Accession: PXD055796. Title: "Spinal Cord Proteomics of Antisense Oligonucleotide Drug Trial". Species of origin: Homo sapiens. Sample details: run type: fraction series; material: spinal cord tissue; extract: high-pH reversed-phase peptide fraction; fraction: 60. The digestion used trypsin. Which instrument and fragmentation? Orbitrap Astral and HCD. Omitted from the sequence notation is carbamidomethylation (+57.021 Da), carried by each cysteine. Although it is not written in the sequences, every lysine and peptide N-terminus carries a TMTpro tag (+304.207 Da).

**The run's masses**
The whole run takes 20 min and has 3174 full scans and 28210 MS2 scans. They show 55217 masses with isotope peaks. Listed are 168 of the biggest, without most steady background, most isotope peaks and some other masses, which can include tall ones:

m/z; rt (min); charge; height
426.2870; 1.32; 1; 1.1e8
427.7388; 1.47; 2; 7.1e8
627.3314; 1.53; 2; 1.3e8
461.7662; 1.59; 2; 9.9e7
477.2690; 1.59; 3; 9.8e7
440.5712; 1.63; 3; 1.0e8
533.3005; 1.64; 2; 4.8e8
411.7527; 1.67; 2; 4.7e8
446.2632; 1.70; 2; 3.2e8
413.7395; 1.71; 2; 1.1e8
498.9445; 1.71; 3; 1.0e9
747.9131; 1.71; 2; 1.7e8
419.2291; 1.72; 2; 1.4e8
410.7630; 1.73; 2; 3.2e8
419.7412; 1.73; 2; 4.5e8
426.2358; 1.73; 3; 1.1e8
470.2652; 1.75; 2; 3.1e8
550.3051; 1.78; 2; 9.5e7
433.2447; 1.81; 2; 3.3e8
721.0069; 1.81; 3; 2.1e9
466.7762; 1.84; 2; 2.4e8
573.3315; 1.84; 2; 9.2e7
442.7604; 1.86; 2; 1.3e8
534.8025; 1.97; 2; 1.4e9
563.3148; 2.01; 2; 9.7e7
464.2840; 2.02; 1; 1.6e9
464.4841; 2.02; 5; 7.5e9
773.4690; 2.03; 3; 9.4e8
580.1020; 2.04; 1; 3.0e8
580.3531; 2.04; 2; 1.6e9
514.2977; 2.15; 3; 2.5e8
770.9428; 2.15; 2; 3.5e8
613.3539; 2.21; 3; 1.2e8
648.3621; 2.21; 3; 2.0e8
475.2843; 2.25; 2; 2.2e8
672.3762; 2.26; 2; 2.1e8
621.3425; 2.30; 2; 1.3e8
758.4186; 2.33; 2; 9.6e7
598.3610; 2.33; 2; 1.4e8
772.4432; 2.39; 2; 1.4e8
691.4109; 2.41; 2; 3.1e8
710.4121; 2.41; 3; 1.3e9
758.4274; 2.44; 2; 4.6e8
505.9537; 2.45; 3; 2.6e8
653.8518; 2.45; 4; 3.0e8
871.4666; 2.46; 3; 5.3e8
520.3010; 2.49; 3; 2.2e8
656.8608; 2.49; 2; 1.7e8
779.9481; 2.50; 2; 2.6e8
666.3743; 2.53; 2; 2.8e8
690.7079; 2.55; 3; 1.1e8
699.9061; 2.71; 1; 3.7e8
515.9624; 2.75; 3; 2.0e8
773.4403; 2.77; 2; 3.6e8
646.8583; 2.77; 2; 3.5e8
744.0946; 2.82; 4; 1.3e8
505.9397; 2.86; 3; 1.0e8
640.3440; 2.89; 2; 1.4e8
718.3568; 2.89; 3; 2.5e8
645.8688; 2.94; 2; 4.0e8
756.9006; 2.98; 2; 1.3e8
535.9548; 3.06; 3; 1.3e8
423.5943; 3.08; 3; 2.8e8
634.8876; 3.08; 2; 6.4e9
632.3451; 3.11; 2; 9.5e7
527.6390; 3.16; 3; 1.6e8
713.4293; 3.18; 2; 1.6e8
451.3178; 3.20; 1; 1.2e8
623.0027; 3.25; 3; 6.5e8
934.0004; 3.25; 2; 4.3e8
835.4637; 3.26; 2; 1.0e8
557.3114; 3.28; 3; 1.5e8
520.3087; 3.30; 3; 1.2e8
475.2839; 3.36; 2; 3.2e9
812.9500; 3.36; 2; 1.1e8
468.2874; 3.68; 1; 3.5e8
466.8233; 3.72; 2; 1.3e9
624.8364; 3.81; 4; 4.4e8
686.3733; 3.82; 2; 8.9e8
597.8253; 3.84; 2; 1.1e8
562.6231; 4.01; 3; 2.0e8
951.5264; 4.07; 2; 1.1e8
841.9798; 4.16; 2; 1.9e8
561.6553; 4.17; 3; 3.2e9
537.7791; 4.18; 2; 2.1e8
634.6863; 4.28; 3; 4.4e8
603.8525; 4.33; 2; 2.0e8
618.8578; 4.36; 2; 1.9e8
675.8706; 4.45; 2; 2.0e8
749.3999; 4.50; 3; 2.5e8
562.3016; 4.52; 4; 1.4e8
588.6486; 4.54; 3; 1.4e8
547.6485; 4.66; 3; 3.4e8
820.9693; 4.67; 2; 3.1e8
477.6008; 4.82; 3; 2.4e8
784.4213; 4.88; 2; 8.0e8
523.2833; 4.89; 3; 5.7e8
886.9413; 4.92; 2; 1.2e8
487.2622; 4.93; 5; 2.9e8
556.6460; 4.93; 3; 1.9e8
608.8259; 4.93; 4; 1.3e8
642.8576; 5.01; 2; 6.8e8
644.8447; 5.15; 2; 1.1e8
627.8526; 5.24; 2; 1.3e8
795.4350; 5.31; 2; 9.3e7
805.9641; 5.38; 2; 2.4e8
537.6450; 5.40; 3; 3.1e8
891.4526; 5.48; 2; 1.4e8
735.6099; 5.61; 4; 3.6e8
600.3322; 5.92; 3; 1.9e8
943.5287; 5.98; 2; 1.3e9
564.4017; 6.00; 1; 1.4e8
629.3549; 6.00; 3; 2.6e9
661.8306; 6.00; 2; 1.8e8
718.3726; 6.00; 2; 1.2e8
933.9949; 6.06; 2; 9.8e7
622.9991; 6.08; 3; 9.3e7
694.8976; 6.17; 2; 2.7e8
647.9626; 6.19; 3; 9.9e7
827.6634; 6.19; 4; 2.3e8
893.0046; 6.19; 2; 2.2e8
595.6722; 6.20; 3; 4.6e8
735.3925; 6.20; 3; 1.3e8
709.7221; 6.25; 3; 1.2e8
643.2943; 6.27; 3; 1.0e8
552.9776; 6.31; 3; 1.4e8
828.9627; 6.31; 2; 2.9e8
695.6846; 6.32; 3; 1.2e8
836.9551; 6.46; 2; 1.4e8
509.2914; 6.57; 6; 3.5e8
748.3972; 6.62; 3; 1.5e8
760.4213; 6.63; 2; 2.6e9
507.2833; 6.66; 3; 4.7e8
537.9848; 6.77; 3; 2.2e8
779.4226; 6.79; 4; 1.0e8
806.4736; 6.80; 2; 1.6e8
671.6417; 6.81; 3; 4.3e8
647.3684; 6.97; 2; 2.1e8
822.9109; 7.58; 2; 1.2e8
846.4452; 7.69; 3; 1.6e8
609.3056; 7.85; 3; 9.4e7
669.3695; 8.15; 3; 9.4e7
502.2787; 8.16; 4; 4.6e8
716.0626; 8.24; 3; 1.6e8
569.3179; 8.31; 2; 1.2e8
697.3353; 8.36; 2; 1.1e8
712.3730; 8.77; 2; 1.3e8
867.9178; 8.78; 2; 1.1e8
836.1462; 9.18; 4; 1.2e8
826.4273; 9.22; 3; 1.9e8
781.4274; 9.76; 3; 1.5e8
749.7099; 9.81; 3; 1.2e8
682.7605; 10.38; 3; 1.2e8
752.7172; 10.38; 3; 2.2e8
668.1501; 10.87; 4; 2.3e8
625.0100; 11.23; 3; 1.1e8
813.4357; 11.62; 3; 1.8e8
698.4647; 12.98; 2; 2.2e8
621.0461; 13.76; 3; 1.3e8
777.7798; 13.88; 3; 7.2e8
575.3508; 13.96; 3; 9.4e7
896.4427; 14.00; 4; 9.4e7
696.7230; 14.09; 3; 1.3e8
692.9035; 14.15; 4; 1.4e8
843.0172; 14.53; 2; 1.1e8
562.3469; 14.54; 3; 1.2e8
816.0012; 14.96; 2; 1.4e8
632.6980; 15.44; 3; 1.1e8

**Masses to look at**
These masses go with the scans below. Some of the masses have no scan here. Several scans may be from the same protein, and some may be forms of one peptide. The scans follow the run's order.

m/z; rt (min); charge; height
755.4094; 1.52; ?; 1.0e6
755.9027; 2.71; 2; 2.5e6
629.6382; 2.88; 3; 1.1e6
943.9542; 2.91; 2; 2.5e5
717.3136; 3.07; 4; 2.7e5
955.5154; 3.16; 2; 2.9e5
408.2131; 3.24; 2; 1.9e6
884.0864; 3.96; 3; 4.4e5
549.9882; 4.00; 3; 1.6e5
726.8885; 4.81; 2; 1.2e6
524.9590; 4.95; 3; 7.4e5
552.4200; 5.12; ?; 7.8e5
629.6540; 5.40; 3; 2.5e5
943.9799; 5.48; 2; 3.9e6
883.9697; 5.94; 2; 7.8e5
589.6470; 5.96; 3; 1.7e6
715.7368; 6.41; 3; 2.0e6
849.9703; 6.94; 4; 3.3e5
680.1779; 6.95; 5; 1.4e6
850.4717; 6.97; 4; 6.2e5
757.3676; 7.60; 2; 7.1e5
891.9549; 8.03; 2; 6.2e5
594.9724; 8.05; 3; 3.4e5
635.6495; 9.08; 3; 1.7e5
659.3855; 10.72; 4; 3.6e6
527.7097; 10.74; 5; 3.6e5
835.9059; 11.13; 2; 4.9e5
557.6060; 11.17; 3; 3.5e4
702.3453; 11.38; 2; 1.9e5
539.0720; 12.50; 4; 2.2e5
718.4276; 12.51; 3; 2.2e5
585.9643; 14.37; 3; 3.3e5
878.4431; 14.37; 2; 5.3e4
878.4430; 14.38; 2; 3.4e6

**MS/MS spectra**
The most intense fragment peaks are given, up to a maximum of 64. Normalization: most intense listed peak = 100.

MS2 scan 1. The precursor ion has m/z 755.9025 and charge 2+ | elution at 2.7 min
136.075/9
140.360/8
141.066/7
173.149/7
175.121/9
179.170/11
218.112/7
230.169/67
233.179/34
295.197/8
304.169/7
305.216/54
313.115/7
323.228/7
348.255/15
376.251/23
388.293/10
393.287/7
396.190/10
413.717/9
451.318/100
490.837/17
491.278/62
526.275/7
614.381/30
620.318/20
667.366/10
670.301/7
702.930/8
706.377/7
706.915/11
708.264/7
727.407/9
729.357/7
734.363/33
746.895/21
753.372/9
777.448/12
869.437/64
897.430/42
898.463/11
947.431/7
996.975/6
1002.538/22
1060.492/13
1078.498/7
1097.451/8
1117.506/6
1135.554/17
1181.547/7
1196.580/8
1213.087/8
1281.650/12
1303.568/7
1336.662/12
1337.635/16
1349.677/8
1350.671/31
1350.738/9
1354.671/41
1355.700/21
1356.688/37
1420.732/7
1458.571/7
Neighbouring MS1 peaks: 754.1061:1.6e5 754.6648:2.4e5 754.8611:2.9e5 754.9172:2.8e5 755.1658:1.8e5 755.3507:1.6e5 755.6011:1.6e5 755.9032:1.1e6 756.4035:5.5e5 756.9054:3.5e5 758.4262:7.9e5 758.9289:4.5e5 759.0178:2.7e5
Ranked matches:
#1 ADENYYK 0.99
Explained peaks: 136.075 is Imm-Y; 305.216 is whole tag; 348.255 is a_1; 376.251 is b_1; 451.318 is y_1; 491.278 is b_2; 614.381 is y_2; 620.318 is b_3; 734.363 is b_4; 746.895 is prec-H2O 2+; 777.448 is y_3; 897.430 is b_5; 1060.492 is b_6; 1135.554 is y_6

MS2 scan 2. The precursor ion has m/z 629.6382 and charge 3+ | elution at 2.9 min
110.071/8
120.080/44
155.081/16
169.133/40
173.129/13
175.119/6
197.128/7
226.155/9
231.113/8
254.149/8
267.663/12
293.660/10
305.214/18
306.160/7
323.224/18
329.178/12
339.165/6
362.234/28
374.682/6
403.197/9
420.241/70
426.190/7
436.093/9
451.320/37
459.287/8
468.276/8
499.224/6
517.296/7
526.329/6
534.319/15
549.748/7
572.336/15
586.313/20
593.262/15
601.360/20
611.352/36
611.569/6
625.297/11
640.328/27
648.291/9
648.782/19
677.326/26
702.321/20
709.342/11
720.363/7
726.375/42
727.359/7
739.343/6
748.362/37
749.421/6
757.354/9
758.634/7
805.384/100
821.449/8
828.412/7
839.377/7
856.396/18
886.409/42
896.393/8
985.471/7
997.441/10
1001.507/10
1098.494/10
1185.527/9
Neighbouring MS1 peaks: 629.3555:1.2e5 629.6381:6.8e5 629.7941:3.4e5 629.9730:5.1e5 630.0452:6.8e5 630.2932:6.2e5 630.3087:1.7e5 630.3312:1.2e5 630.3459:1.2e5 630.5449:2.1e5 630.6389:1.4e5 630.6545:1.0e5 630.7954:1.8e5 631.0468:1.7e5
Ranked matches:
#1 DPCAGPVCDCK 0.99
Explained peaks: 155.081 is int(GP); 169.133 is int(PV-CO); 197.128 is int(PV); 254.149 is int(GPV); 305.214 is whole tag; 420.241 is b_1; 436.093 is int(CDC); 451.320 is y_1; 517.296 is b_2; 611.352 is y_2; 677.326 is b_3; 709.342 is y_3-NH3; 720.363 is a_4; 726.375 is y_3; 748.362 is b_4; 805.384 is b_5; 886.409 is y_4; 985.471 is y_5; 1001.507 is b_7
Further peaks fit a co-eluting peptide: YGDSEFTVQSTTGHCVHMR/4 at m/z 629.79, with 175.119 is y_1; 306.160 is y_2; 640.328 is b_3; 702.321 is y_5; 727.359 is b_4; 839.377 is y_6; 856.396 is b_5; 896.393 is y_7; 997.441 is y_8; 1098.494 is y_9; 1185.527 is y_10

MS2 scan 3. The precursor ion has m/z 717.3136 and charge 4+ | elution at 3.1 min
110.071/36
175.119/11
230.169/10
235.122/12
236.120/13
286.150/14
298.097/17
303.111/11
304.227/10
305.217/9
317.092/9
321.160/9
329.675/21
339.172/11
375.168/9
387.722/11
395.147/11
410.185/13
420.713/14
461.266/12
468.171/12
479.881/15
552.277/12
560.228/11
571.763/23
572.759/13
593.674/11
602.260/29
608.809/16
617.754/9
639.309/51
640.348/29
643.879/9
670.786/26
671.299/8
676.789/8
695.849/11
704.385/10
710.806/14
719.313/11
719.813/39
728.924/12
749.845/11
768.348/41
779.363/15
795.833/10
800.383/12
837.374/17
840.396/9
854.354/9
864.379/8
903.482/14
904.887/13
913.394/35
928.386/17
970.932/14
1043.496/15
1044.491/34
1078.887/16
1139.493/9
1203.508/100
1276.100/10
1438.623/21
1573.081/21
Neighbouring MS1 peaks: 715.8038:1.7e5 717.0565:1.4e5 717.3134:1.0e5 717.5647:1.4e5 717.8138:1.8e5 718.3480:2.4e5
Ranked matches:
#1 SCSECLTATDPHCGWCHSLQR 0.99
Explained peaks: 110.071 is Imm-H; 175.119 is y_1; 286.150 is y_2-NH3; 298.097 is int(HC); 375.168 is int(CLT); 395.147 is int(PHC); 479.881 is y_11 3+; 552.277 is b_2; 602.260 is y_9 2+; 639.309 is b_3; 640.348 is y_5; 670.786 is y_10 2+; 710.806 is y_11-NH3 2+; 719.313 is y_11 2+; 768.348 is b_4; 800.383 is y_6; 854.354 is y_14-NH3 2+; 904.887 is y_15-NH3 2+; 913.394 is y_15 2+; 928.386 is b_5; 1043.496 is y_8; 1203.508 is y_9

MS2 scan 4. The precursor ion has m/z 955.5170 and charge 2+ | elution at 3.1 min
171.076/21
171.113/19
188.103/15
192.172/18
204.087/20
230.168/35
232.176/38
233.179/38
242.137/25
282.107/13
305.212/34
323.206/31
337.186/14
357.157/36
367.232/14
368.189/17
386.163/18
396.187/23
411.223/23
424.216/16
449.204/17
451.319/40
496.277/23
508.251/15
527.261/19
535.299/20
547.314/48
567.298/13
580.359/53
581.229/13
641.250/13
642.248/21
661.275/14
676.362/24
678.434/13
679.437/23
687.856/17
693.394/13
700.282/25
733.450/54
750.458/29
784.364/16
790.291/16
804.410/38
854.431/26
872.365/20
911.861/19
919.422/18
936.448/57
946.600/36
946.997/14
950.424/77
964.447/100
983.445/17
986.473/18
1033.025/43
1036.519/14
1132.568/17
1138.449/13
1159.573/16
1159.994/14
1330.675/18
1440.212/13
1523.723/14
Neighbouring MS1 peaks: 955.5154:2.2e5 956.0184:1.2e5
Ranked matches:
#1 NQEQCPVAVEK 0.99
Explained peaks: 305.212 is whole tag; 357.157 is int(CPV); 367.232 is int(PVAV); 451.319 is y_1; 496.277 is int(PVAVE); 547.314 is b_2; 580.359 is y_2; 676.362 is b_3; 679.437 is y_3; 733.450 is y_4-NH3; 750.458 is y_4; 804.410 is b_4; 936.448 is a_5; 946.600 is y_6; 946.997 is prec-NH3 2+; 964.447 is b_5; 1330.675 is b_9

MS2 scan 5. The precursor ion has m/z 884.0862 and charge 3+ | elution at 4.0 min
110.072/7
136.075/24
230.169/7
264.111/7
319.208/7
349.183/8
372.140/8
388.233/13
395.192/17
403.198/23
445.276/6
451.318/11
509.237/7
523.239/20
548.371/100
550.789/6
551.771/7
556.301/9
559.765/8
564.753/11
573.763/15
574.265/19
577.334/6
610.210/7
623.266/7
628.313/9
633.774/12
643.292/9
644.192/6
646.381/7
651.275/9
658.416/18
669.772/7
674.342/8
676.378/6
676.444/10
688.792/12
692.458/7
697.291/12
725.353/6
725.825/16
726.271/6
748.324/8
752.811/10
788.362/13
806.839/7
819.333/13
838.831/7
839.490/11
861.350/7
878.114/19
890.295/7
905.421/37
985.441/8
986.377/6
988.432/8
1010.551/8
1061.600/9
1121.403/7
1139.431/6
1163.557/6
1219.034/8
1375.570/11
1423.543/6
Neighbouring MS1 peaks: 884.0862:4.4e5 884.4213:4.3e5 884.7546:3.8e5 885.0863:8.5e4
Ranked matches:
#1 ACHDQETCSFDGVYQPK 0.99
Explained peaks: 110.072 is Imm-H; 136.075 is Imm-Y; 451.318 is y_1; 523.239 is b_6 2+; 548.371 is y_2; 564.753 is b_7-H2O 2+; 573.763 is b_7 2+; 574.265 is b_7 2+ isotope; 658.416 is y_3-H2O; 688.792 is b_9-NH3 2+; 697.291 is b_9 2+; 788.362 is b_4; 819.333 is b_11-H2O 2+; 839.490 is y_4; 1375.570 is b_9-H2O

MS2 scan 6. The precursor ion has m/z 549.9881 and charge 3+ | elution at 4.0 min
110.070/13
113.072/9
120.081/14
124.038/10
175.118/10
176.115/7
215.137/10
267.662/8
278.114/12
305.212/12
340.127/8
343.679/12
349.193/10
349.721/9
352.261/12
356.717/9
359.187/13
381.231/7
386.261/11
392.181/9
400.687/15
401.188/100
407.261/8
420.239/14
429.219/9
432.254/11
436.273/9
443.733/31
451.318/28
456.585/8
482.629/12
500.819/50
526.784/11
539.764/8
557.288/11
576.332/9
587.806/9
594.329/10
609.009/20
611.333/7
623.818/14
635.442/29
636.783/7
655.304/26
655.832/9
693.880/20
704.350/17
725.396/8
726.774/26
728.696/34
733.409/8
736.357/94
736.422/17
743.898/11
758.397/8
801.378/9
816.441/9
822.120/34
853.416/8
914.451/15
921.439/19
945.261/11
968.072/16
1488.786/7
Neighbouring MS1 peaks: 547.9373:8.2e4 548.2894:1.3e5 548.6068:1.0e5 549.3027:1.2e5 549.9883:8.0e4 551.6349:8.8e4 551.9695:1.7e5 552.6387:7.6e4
Ranked matches:
#1 DHEN[Deamidated]IVIAK 0.98
Explained peaks: 110.070 is Imm-H; 305.212 is whole tag; 343.679 is b_3 2+; 392.181 is b_4-H2O 2+; 401.188 is b_4 2+; 420.239 is b_1; 451.318 is y_1; 635.442 is y_3; 801.378 is b_4; 914.451 is b_5

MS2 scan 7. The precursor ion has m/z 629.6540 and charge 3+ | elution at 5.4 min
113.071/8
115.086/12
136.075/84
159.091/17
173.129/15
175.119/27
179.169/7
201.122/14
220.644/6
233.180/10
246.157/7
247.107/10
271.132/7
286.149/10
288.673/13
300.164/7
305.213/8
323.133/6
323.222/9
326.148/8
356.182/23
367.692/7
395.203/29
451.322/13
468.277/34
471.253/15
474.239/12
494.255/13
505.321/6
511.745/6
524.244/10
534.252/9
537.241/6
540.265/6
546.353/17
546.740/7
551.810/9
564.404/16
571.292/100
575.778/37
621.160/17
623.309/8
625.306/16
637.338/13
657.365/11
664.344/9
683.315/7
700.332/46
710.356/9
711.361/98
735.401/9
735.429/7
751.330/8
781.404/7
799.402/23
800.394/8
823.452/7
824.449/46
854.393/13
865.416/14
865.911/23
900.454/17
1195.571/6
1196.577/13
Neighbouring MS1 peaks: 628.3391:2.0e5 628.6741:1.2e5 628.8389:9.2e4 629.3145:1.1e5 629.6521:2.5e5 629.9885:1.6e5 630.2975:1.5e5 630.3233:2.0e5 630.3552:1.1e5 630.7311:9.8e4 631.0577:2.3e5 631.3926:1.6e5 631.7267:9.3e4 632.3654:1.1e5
Ranked matches:
#1 YQDLYTVEPNNAR 0.99
Explained peaks: 136.075 is Imm-Y; 173.129 is int(TV-CO); 175.119 is y_1; 201.122 is int(TV); 246.157 is y_2; 286.149 is y_5 2+; 305.213 is whole tag; 468.277 is b_1; 474.239 is y_4; 571.292 is y_5; 683.315 is y_6-NH3; 700.332 is y_6; 710.356 is y_12 2+; 711.361 is b_3; 781.404 is y_7-H2O; 799.402 is y_7; 824.449 is b_4; 900.454 is y_8

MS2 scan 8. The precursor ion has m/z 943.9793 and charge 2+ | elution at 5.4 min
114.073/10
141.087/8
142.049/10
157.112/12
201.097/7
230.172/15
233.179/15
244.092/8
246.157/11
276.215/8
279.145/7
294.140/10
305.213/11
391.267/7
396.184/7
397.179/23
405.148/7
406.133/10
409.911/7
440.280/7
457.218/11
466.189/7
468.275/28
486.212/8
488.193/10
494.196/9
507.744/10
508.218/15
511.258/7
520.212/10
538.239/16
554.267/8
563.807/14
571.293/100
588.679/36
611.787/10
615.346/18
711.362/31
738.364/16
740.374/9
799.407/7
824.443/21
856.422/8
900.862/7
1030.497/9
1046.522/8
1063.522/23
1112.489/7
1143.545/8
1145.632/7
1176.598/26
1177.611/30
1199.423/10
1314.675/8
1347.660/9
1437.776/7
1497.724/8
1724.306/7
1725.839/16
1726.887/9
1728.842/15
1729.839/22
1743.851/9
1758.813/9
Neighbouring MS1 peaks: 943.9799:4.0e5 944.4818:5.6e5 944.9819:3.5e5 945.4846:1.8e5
Same neutral mass as scan 7, at another charge and at about the same time. Shared peaks include scan 7's b_1, b_3, b_4, y_2, y_5 and y_7.
Ranked matches:
#1 YQDLYTVEPNNAR 0.99
Explained peaks: 246.157 is y_2; 305.213 is whole tag; 397.179 is int(PNNA); 440.280 is a_1; 457.218 is y_4-NH3; 468.275 is b_1; 554.267 is y_5-NH3; 571.293 is y_5; 711.362 is b_3; 799.407 is y_7; 824.443 is b_4; 1063.522 is y_9; 1176.598 is y_10; 1177.611 is y_10 isotope

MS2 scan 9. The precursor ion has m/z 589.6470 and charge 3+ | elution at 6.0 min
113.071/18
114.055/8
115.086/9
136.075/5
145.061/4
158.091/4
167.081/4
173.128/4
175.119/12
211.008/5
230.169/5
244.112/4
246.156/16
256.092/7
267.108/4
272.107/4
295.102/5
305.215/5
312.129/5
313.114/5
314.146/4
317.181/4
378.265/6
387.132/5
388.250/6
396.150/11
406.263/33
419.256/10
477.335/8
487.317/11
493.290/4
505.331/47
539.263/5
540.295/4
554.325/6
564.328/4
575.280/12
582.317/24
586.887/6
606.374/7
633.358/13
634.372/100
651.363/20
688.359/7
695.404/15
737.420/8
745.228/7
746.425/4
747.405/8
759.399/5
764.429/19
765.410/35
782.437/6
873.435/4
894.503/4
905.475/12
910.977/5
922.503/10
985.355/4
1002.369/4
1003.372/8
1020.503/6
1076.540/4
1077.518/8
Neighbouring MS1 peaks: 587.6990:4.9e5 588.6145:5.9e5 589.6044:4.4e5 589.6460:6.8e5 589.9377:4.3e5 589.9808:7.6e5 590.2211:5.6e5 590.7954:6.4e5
Ranked matches:
#1 NYIAQNAIEAAER 0.98
Explained peaks: 136.075 is Imm-Y; 158.091 is y_1-NH3; 175.119 is y_1; 305.215 is whole tag; 419.256 is b_1; 554.325 is a_2; 575.280 is y_5; 582.317 is b_2; 688.359 is y_6; 695.404 is b_3; 759.399 is y_7; 873.435 is y_8; 894.503 is b_5

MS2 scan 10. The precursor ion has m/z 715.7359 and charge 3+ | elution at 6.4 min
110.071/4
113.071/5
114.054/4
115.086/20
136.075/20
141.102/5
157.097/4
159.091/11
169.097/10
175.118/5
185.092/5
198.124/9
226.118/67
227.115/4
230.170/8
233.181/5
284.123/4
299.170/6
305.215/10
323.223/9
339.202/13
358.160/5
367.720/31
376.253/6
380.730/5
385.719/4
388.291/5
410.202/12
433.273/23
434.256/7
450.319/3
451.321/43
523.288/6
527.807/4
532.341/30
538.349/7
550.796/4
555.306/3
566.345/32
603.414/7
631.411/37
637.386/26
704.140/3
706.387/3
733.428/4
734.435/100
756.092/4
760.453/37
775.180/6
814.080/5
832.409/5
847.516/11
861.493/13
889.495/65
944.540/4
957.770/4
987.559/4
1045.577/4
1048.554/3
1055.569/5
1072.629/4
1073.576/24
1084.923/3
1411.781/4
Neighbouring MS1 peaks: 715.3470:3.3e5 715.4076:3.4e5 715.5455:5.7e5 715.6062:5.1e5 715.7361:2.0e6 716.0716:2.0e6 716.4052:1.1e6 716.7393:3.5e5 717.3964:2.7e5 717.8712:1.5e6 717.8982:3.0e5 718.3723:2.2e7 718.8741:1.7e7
Ranked matches:
#1 QVVEEPSPQLPADK 0.99
Explained peaks: 141.102 is int(PA-CO); 157.097 is int(PS-CO); 169.097 is int(PA); 185.092 is int(PS); 198.124 is int(PQ-CO); 226.118 is int(PQ); 284.123 is int(PAD); 305.215 is whole tag; 339.202 is int(PQL); 358.160 is int(VEE); 367.720 is y_4 2+; 410.202 is int(PSPQ); 433.273 is b_1; 451.321 is y_1; 523.288 is int(PSPQL); 527.807 is y_7-H2O 2+; 532.341 is b_2; 566.345 is y_2; 603.414 is a_3; 631.411 is b_3; 637.386 is y_3; 734.435 is y_4; 760.453 is b_4; 847.516 is y_5; 889.495 is b_5; 1045.577 is a_7; 1055.569 is b_7-H2O; 1072.629 is y_7; 1073.576 is b_7; 1411.781 is b_10

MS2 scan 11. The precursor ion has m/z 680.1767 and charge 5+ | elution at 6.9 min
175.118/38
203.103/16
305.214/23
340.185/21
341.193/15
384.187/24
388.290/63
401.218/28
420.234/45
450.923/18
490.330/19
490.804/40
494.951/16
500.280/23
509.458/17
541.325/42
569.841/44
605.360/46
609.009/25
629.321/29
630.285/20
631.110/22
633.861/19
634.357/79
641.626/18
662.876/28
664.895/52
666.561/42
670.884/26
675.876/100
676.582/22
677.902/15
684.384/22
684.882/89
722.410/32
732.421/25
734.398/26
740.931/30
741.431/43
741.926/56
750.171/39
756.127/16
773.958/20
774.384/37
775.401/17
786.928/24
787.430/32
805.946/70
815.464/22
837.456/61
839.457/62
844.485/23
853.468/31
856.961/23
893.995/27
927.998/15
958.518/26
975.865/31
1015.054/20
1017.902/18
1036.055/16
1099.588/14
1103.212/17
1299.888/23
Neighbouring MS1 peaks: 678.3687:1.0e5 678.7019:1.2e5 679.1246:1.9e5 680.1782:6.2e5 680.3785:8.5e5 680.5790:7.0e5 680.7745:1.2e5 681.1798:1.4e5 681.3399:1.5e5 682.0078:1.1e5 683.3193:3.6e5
Ranked matches:
#1 KQDTGETIELTEDGKPLEVPER 0.99
Explained peaks: 175.118 is y_1; 305.214 is whole tag; 340.185 is int(PLE); 384.187 is y_3-NH3; 401.218 is y_3; 420.234 is y_7 2+; 490.330 is int(GK); 490.804 is b_3 2+; 500.280 is y_4; 541.325 is b_4 2+; 569.841 is b_5 2+; 605.360 is int(DGK); 629.321 is y_5; 634.357 is b_6 2+; 664.895 is y_9 2+; 675.876 is b_7-H2O 2+; 676.582 is prec-H2O 5+; 684.882 is b_7 2+; 722.410 is y_10 2+; 732.421 is b_8-H2O 2+; 734.398 is int(EDGK); 741.431 is b_8 2+; 741.926 is b_8 2+ isotope; 786.928 is y_11 2+; 787.430 is y_11 2+ isotope; 805.946 is b_9 2+; 837.456 is y_12 2+; 839.457 is y_7; 853.468 is b_15 3+; 893.995 is y_13 2+; 958.518 is y_14 2+; 1015.054 is y_15 2+

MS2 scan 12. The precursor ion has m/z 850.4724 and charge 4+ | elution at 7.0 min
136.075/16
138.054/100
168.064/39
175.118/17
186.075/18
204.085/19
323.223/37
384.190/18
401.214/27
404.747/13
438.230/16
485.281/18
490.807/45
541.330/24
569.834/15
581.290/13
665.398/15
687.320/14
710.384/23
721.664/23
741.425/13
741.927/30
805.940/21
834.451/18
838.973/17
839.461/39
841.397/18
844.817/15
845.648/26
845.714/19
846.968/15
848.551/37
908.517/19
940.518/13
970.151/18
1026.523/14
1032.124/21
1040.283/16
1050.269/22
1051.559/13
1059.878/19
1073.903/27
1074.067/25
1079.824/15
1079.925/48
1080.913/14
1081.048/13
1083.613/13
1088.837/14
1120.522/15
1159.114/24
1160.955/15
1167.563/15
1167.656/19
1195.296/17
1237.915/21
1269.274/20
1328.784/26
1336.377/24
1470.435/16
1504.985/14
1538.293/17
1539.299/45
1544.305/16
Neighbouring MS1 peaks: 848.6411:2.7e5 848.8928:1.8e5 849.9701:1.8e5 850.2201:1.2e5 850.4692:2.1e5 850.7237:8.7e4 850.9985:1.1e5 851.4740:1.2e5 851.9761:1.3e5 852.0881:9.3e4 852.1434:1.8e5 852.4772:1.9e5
Ranked matches:
#1 KQDTGETIELTEDGKPLEVPER as its M+2 isotope 0.90
Explained peaks: 175.118 is y_1; 384.190 is y_3-NH3; 401.214 is y_3; 490.807 is b_3 2+; 541.330 is b_4 2+; 569.834 is b_5 2+; 741.425 is b_8 2+; 741.927 is b_8 2+ isotope; 805.940 is b_9 2+; 839.461 is y_7; 845.714 is prec-NH3 4+; 848.551 is b_2-NH3; 1026.523 is b_13-NH3 2+; 1328.784 is y_9

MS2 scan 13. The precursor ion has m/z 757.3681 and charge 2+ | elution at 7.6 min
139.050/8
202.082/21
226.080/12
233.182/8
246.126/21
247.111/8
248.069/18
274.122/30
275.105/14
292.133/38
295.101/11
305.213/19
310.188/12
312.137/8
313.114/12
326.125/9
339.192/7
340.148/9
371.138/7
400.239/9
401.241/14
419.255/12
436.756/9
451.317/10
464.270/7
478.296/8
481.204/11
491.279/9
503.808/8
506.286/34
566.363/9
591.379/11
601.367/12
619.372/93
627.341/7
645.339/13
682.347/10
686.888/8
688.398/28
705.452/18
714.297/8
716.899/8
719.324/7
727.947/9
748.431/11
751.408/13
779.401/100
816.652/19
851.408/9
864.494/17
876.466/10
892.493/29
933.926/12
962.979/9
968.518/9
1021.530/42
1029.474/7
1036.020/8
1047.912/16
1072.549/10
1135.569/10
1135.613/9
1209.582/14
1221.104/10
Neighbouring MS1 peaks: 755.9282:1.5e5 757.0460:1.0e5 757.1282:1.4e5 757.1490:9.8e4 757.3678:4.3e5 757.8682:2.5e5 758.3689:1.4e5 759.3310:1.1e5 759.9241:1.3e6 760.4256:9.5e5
Ranked matches:
#1 NSLCIENSCI 0.99
Explained peaks: 274.122 is y_2-H2O; 292.133 is y_2; 305.213 is whole tag; 419.255 is b_1; 478.296 is a_2; 506.286 is b_2; 591.379 is a_3; 601.367 is b_3-H2O; 619.372 is b_3; 751.408 is a_4; 779.401 is b_4; 864.494 is a_5; 892.493 is b_5; 1021.530 is b_6; 1135.569 is b_7

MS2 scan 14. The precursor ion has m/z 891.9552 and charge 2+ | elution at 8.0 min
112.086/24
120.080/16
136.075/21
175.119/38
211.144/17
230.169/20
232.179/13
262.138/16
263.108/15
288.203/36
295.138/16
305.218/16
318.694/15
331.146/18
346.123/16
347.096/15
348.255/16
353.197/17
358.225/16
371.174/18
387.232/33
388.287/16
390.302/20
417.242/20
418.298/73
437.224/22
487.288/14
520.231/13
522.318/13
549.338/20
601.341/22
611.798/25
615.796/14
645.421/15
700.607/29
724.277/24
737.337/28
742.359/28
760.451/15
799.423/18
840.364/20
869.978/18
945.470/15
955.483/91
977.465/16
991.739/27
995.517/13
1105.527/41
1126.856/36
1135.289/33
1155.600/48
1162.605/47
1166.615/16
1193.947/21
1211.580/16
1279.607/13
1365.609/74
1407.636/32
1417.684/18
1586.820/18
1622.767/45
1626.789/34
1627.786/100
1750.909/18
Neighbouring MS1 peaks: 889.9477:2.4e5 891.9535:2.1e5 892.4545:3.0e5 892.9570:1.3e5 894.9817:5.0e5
Ranked matches:
#1 LMEQCASLEELR 0.99
Explained peaks: 112.086 is Imm-R-NH3; 175.119 is y_1; 288.203 is y_2; 390.302 is a_1; 417.242 is y_3; 418.298 is b_1; 549.338 is b_2; 799.423 is y_7-H2O; 977.465 is y_8; 1105.527 is y_9; 1365.609 is y_11

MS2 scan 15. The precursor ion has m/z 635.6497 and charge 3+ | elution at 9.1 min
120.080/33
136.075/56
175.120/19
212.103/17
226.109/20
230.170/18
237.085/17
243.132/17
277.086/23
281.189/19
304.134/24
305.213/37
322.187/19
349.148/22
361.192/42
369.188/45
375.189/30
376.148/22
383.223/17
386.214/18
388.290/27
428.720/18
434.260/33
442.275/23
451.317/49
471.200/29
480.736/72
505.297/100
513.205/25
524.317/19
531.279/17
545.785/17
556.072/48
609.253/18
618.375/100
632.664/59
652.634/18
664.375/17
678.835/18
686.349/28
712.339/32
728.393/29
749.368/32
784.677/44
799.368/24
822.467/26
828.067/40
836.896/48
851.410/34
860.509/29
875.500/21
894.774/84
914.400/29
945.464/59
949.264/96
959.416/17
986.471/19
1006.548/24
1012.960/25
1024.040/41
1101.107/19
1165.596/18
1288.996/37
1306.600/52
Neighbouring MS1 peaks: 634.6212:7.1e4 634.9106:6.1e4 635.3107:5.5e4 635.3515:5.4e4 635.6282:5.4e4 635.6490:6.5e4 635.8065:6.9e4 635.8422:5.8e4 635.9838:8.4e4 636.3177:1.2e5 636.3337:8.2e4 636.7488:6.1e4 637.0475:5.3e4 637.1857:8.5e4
Ranked matches:
#1 EAILEMDSYYPNR 0.99
Explained peaks: 136.075 is Imm-Y; 175.120 is y_1; 305.213 is whole tag; 369.188 is y_3-NH3; 386.214 is y_3; 434.260 is b_1; 505.297 is b_2; 618.375 is b_3; 712.339 is y_5; 799.368 is y_6; 860.509 is b_5; 914.400 is y_7

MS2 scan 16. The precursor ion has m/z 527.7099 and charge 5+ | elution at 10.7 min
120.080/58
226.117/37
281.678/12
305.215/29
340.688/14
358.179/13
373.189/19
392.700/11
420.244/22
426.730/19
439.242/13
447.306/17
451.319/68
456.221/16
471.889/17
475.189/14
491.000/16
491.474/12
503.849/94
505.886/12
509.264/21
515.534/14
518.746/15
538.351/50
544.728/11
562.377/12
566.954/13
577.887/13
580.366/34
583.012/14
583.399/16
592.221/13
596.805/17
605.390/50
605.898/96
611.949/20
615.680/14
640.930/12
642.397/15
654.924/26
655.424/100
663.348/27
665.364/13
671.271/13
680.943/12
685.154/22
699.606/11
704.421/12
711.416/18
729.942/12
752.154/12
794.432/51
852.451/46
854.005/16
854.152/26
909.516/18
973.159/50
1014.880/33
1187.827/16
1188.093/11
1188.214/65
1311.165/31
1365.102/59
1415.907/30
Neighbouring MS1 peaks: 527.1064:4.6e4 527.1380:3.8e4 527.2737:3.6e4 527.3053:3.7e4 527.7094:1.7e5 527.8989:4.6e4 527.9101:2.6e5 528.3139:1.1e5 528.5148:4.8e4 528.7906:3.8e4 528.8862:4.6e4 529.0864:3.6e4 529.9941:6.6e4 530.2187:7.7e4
Ranked matches:
#1 KGVLFGVPGAFTPGCSK 0.90
Explained peaks: 120.080 is Imm-F; 226.117 is int(PGA); 305.215 is whole tag; 340.688 is y_3-H2O 2+; 373.189 is int(PGAF); 426.730 is y_5 2+; 447.306 is b_3 2+; 451.319 is y_1; 503.849 is b_4 2+; 538.351 is y_2; 605.898 is b_6 2+; 655.424 is b_7 2+; 663.348 is y_10 2+; 852.451 is y_5

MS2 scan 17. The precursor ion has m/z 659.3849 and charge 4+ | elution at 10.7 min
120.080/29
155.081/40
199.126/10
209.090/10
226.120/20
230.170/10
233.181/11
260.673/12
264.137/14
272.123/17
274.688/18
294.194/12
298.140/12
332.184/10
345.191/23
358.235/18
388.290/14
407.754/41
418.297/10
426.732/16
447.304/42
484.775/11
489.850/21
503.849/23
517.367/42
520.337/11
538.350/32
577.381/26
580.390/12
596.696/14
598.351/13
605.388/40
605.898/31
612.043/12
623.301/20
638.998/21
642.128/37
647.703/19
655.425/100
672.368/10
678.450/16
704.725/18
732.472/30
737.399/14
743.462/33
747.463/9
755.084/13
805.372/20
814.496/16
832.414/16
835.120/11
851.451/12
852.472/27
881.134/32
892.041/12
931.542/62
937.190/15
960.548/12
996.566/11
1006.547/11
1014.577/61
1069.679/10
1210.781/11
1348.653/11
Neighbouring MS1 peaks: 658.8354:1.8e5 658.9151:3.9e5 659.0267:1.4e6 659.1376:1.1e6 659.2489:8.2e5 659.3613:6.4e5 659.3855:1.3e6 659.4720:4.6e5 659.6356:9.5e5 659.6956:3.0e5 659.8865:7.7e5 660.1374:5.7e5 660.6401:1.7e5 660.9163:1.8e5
The same neutral mass as scan 16, at another charge and at about the same time. The peaks in common include scan 16's b_3 2+, b_4 2+, b_6 2+, b_7 2+, y_2 and y_5 2+.
Ranked matches:
#1 KGVLFGVPGAFTPGCSK 0.99
Explained peaks: 120.080 is Imm-F; 226.120 is int(PGA); 260.673 is y_2-H2O 2+; 426.732 is y_5 2+; 447.304 is b_3 2+; 503.849 is b_4 2+; 520.337 is y_2-H2O; 538.350 is y_2; 577.381 is b_5 2+; 605.898 is b_6 2+; 655.425 is b_7 2+; 732.472 is b_9 2+; 737.399 is y_4-H2O; 852.472 is y_5; 892.041 is b_12 2+; 960.548 is b_14-NH3 2+; 1210.781 is b_6

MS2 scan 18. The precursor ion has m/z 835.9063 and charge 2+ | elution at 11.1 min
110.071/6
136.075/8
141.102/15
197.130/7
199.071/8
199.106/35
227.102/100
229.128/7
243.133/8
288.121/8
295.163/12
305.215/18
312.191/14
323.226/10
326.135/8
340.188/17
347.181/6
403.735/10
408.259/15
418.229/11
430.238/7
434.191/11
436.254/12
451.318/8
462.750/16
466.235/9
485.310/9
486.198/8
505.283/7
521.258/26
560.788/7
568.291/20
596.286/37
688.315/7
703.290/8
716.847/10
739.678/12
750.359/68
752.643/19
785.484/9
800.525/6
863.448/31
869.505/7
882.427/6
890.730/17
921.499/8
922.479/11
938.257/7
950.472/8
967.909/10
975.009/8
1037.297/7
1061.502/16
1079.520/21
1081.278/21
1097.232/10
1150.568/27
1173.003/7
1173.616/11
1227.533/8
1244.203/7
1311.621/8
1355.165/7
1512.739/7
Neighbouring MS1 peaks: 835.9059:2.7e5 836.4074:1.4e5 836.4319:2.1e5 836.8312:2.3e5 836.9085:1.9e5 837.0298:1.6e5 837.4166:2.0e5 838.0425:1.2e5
Ranked matches:
#1 MCPGLSEAPELY 0.99
Explained peaks: 136.075 is Imm-Y; 288.121 is int(SEA); 295.163 is y_2; 305.215 is whole tag; 340.188 is int(PEL); 408.259 is a_1; 436.254 is b_1; 521.258 is y_4; 568.291 is a_2; 596.286 is b_2; 750.359 is b_4; 863.448 is b_5; 922.479 is a_6; 950.472 is b_6; 1061.502 is b_7-H2O; 1079.520 is b_7; 1150.568 is b_8

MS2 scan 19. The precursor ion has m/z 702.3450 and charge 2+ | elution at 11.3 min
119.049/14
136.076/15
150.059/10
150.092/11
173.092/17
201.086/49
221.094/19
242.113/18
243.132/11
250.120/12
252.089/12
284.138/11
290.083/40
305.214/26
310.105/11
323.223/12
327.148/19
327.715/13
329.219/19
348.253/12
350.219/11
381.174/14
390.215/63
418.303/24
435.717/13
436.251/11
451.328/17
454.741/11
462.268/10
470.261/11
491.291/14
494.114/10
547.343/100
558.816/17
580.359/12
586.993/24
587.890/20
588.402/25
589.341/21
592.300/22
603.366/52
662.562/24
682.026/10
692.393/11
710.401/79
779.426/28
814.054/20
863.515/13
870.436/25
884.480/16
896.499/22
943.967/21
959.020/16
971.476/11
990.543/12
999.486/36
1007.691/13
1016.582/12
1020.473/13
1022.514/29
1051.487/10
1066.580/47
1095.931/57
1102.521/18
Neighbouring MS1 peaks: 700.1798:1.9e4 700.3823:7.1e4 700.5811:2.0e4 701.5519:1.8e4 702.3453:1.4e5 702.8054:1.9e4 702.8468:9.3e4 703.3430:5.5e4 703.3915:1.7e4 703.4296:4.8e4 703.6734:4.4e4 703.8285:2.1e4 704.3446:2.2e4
Ranked matches:
#1 LEYCEALAM 0.99
Explained peaks: 136.076 is Imm-Y; 150.059 is y_1; 221.094 is y_2; 305.214 is whole tag; 418.303 is b_1; 547.343 is b_2; 692.393 is b_3-H2O; 710.401 is b_3; 870.436 is b_4; 999.486 is b_5

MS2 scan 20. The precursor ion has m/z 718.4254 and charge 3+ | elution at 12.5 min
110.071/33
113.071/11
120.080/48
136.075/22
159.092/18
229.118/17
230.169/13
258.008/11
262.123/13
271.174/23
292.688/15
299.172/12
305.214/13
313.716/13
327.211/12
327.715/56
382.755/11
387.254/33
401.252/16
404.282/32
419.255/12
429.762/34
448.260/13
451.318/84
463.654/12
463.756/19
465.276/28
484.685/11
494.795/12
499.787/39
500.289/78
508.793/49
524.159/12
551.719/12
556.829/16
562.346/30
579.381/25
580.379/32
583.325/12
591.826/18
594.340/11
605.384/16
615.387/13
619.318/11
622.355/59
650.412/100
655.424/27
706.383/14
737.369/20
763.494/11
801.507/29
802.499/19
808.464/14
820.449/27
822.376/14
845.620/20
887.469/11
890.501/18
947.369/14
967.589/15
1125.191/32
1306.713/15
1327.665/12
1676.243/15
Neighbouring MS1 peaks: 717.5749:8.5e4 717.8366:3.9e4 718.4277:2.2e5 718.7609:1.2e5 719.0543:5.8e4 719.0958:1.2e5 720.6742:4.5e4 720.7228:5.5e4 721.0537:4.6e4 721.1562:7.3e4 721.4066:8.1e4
Ranked matches:
#1 VHLFGASLGGFLAQK 0.99
Explained peaks: 110.071 is Imm-H; 120.080 is Imm-F; 271.174 is b_2 2+; 305.214 is whole tag; 327.715 is b_3 2+; 401.252 is b_4 2+; 404.282 is b_1; 429.762 is b_5 2+; 451.318 is y_1; 465.276 is b_6 2+; 499.787 is b_7-H2O 2+; 508.793 is b_7 2+; 562.346 is y_2-NH3; 579.381 is y_2; 622.355 is b_10 2+; 650.412 is y_3; 763.494 is y_4; 801.507 is b_4; 967.589 is y_6

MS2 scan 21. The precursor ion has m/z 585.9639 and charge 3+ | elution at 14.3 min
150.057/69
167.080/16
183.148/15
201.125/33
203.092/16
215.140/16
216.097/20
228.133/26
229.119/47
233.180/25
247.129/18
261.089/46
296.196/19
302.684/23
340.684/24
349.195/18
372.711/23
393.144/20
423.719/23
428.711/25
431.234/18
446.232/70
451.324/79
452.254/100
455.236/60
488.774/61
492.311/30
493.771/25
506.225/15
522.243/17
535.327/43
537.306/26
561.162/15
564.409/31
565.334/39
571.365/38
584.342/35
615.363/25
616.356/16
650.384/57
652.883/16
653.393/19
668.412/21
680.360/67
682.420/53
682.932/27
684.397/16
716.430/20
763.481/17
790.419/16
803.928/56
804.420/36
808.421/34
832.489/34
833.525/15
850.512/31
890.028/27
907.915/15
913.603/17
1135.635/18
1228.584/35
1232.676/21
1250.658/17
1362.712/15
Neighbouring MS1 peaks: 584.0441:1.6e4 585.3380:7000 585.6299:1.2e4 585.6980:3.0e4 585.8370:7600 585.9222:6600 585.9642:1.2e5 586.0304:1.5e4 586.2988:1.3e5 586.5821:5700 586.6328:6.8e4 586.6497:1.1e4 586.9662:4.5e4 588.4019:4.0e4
Ranked matches:
#1 M[Oxidation]LDQTLLDLNEM 0.99
Explained peaks: 150.057 is y_1; 261.089 is y_2-H2O; 393.144 is y_3; 452.254 is b_1; 506.225 is y_4; 565.334 is b_2; 680.360 is b_3; 790.419 is b_4-H2O; 808.421 is b_4; 1135.635 is b_7; 1250.658 is b_8

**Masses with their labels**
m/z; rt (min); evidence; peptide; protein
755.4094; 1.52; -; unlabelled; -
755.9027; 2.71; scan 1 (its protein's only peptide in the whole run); ADENYYK; SYK (rests on one peptide)
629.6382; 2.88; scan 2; DPCAGPVCDCK; CACNA2D1
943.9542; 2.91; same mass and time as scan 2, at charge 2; DPCAGPVCDCK; CACNA2D1
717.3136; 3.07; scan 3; SCSECLTATDPHCGWCHSLQR; PLXNC1
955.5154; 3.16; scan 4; NQEQCPVAVEK; PLXNC1
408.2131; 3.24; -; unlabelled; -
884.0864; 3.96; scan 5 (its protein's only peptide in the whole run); ACHDQETCSFDGVYQPK; ENTPD3 (rests on one peptide)
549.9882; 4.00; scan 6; DHEN[Deamidated]IVIAK; P4HB
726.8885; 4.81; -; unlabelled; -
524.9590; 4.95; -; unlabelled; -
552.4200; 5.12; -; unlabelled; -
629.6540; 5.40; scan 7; YQDLYTVEPNNAR; CACNA2D1
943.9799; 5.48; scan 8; YQDLYTVEPNNAR; CACNA2D1
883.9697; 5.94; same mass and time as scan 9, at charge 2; NYIAQNAIEAAER; SELENOO
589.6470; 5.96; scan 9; NYIAQNAIEAAER; SELENOO
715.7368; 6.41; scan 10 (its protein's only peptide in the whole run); QVVEEPSPQLPADK; MAP2K6 (rests on one peptide)
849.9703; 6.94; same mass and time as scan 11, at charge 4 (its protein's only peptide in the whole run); KQDTGETIELTEDGKPLEVPER; SLC17A6 (rests on one peptide)
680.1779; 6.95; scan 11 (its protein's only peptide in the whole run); KQDTGETIELTEDGKPLEVPER; SLC17A6 (rests on one peptide)
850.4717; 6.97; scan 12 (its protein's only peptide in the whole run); KQDTGETIELTEDGKPLEVPER as its M+2 isotope; SLC17A6 (rests on one peptide)
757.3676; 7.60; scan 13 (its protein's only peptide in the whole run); NSLCIENSCI; TGFBI (rests on one peptide)
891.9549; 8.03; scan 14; LMEQCASLEELR; SELENOO
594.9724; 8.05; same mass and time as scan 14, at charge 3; LMEQCASLEELR; SELENOO
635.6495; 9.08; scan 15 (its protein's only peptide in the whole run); EAILEMDSYYPNR; PLEKHG3 (rests on one peptide)
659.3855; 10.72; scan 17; KGVLFGVPGAFTPGCSK; PRDX5
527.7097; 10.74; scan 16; KGVLFGVPGAFTPGCSK; PRDX5
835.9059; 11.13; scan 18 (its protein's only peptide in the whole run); MCPGLSEAPELY; MRGPRF (rests on one peptide)
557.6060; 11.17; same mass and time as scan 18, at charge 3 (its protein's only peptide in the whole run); MCPGLSEAPELY; MRGPRF (rests on one peptide)
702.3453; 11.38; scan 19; LEYCEALAM; DARS1
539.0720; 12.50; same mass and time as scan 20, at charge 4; VHLFGASLGGFLAQK; SPG21
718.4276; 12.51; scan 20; VHLFGASLGGFLAQK; SPG21
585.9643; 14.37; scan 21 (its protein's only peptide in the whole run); M[Oxidation]LDQTLLDLNEM; TPM3 (rests on one peptide)
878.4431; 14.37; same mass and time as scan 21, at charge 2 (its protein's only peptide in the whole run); M[Oxidation]LDQTLLDLNEM; TPM3 (rests on one peptide)
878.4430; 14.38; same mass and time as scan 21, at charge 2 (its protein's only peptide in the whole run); M[Oxidation]LDQTLLDLNEM; TPM3 (rests on one peptide)

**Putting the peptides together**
- Scans 2, 7 and 8: 2 peptides of Voltage-dependent calcium channel subunit alpha-2/delta-1 (CACNA2D1, P54289). These scans cover residues 64-76 and 832-842 of its 1103 residues.
- Scans 3 and 4: 2 peptides of Plexin-C1 (PLXNC1, O60486). These scans cover residues 460-480 and 630-640 of its 1568 residues.
- Scans 9 and 14: 2 peptides of Protein adenylyltransferase SelO, mitochondrial (SELENOO, Q9BVL4). These scans cover residues 480-491 and 598-610 of its 669 residues.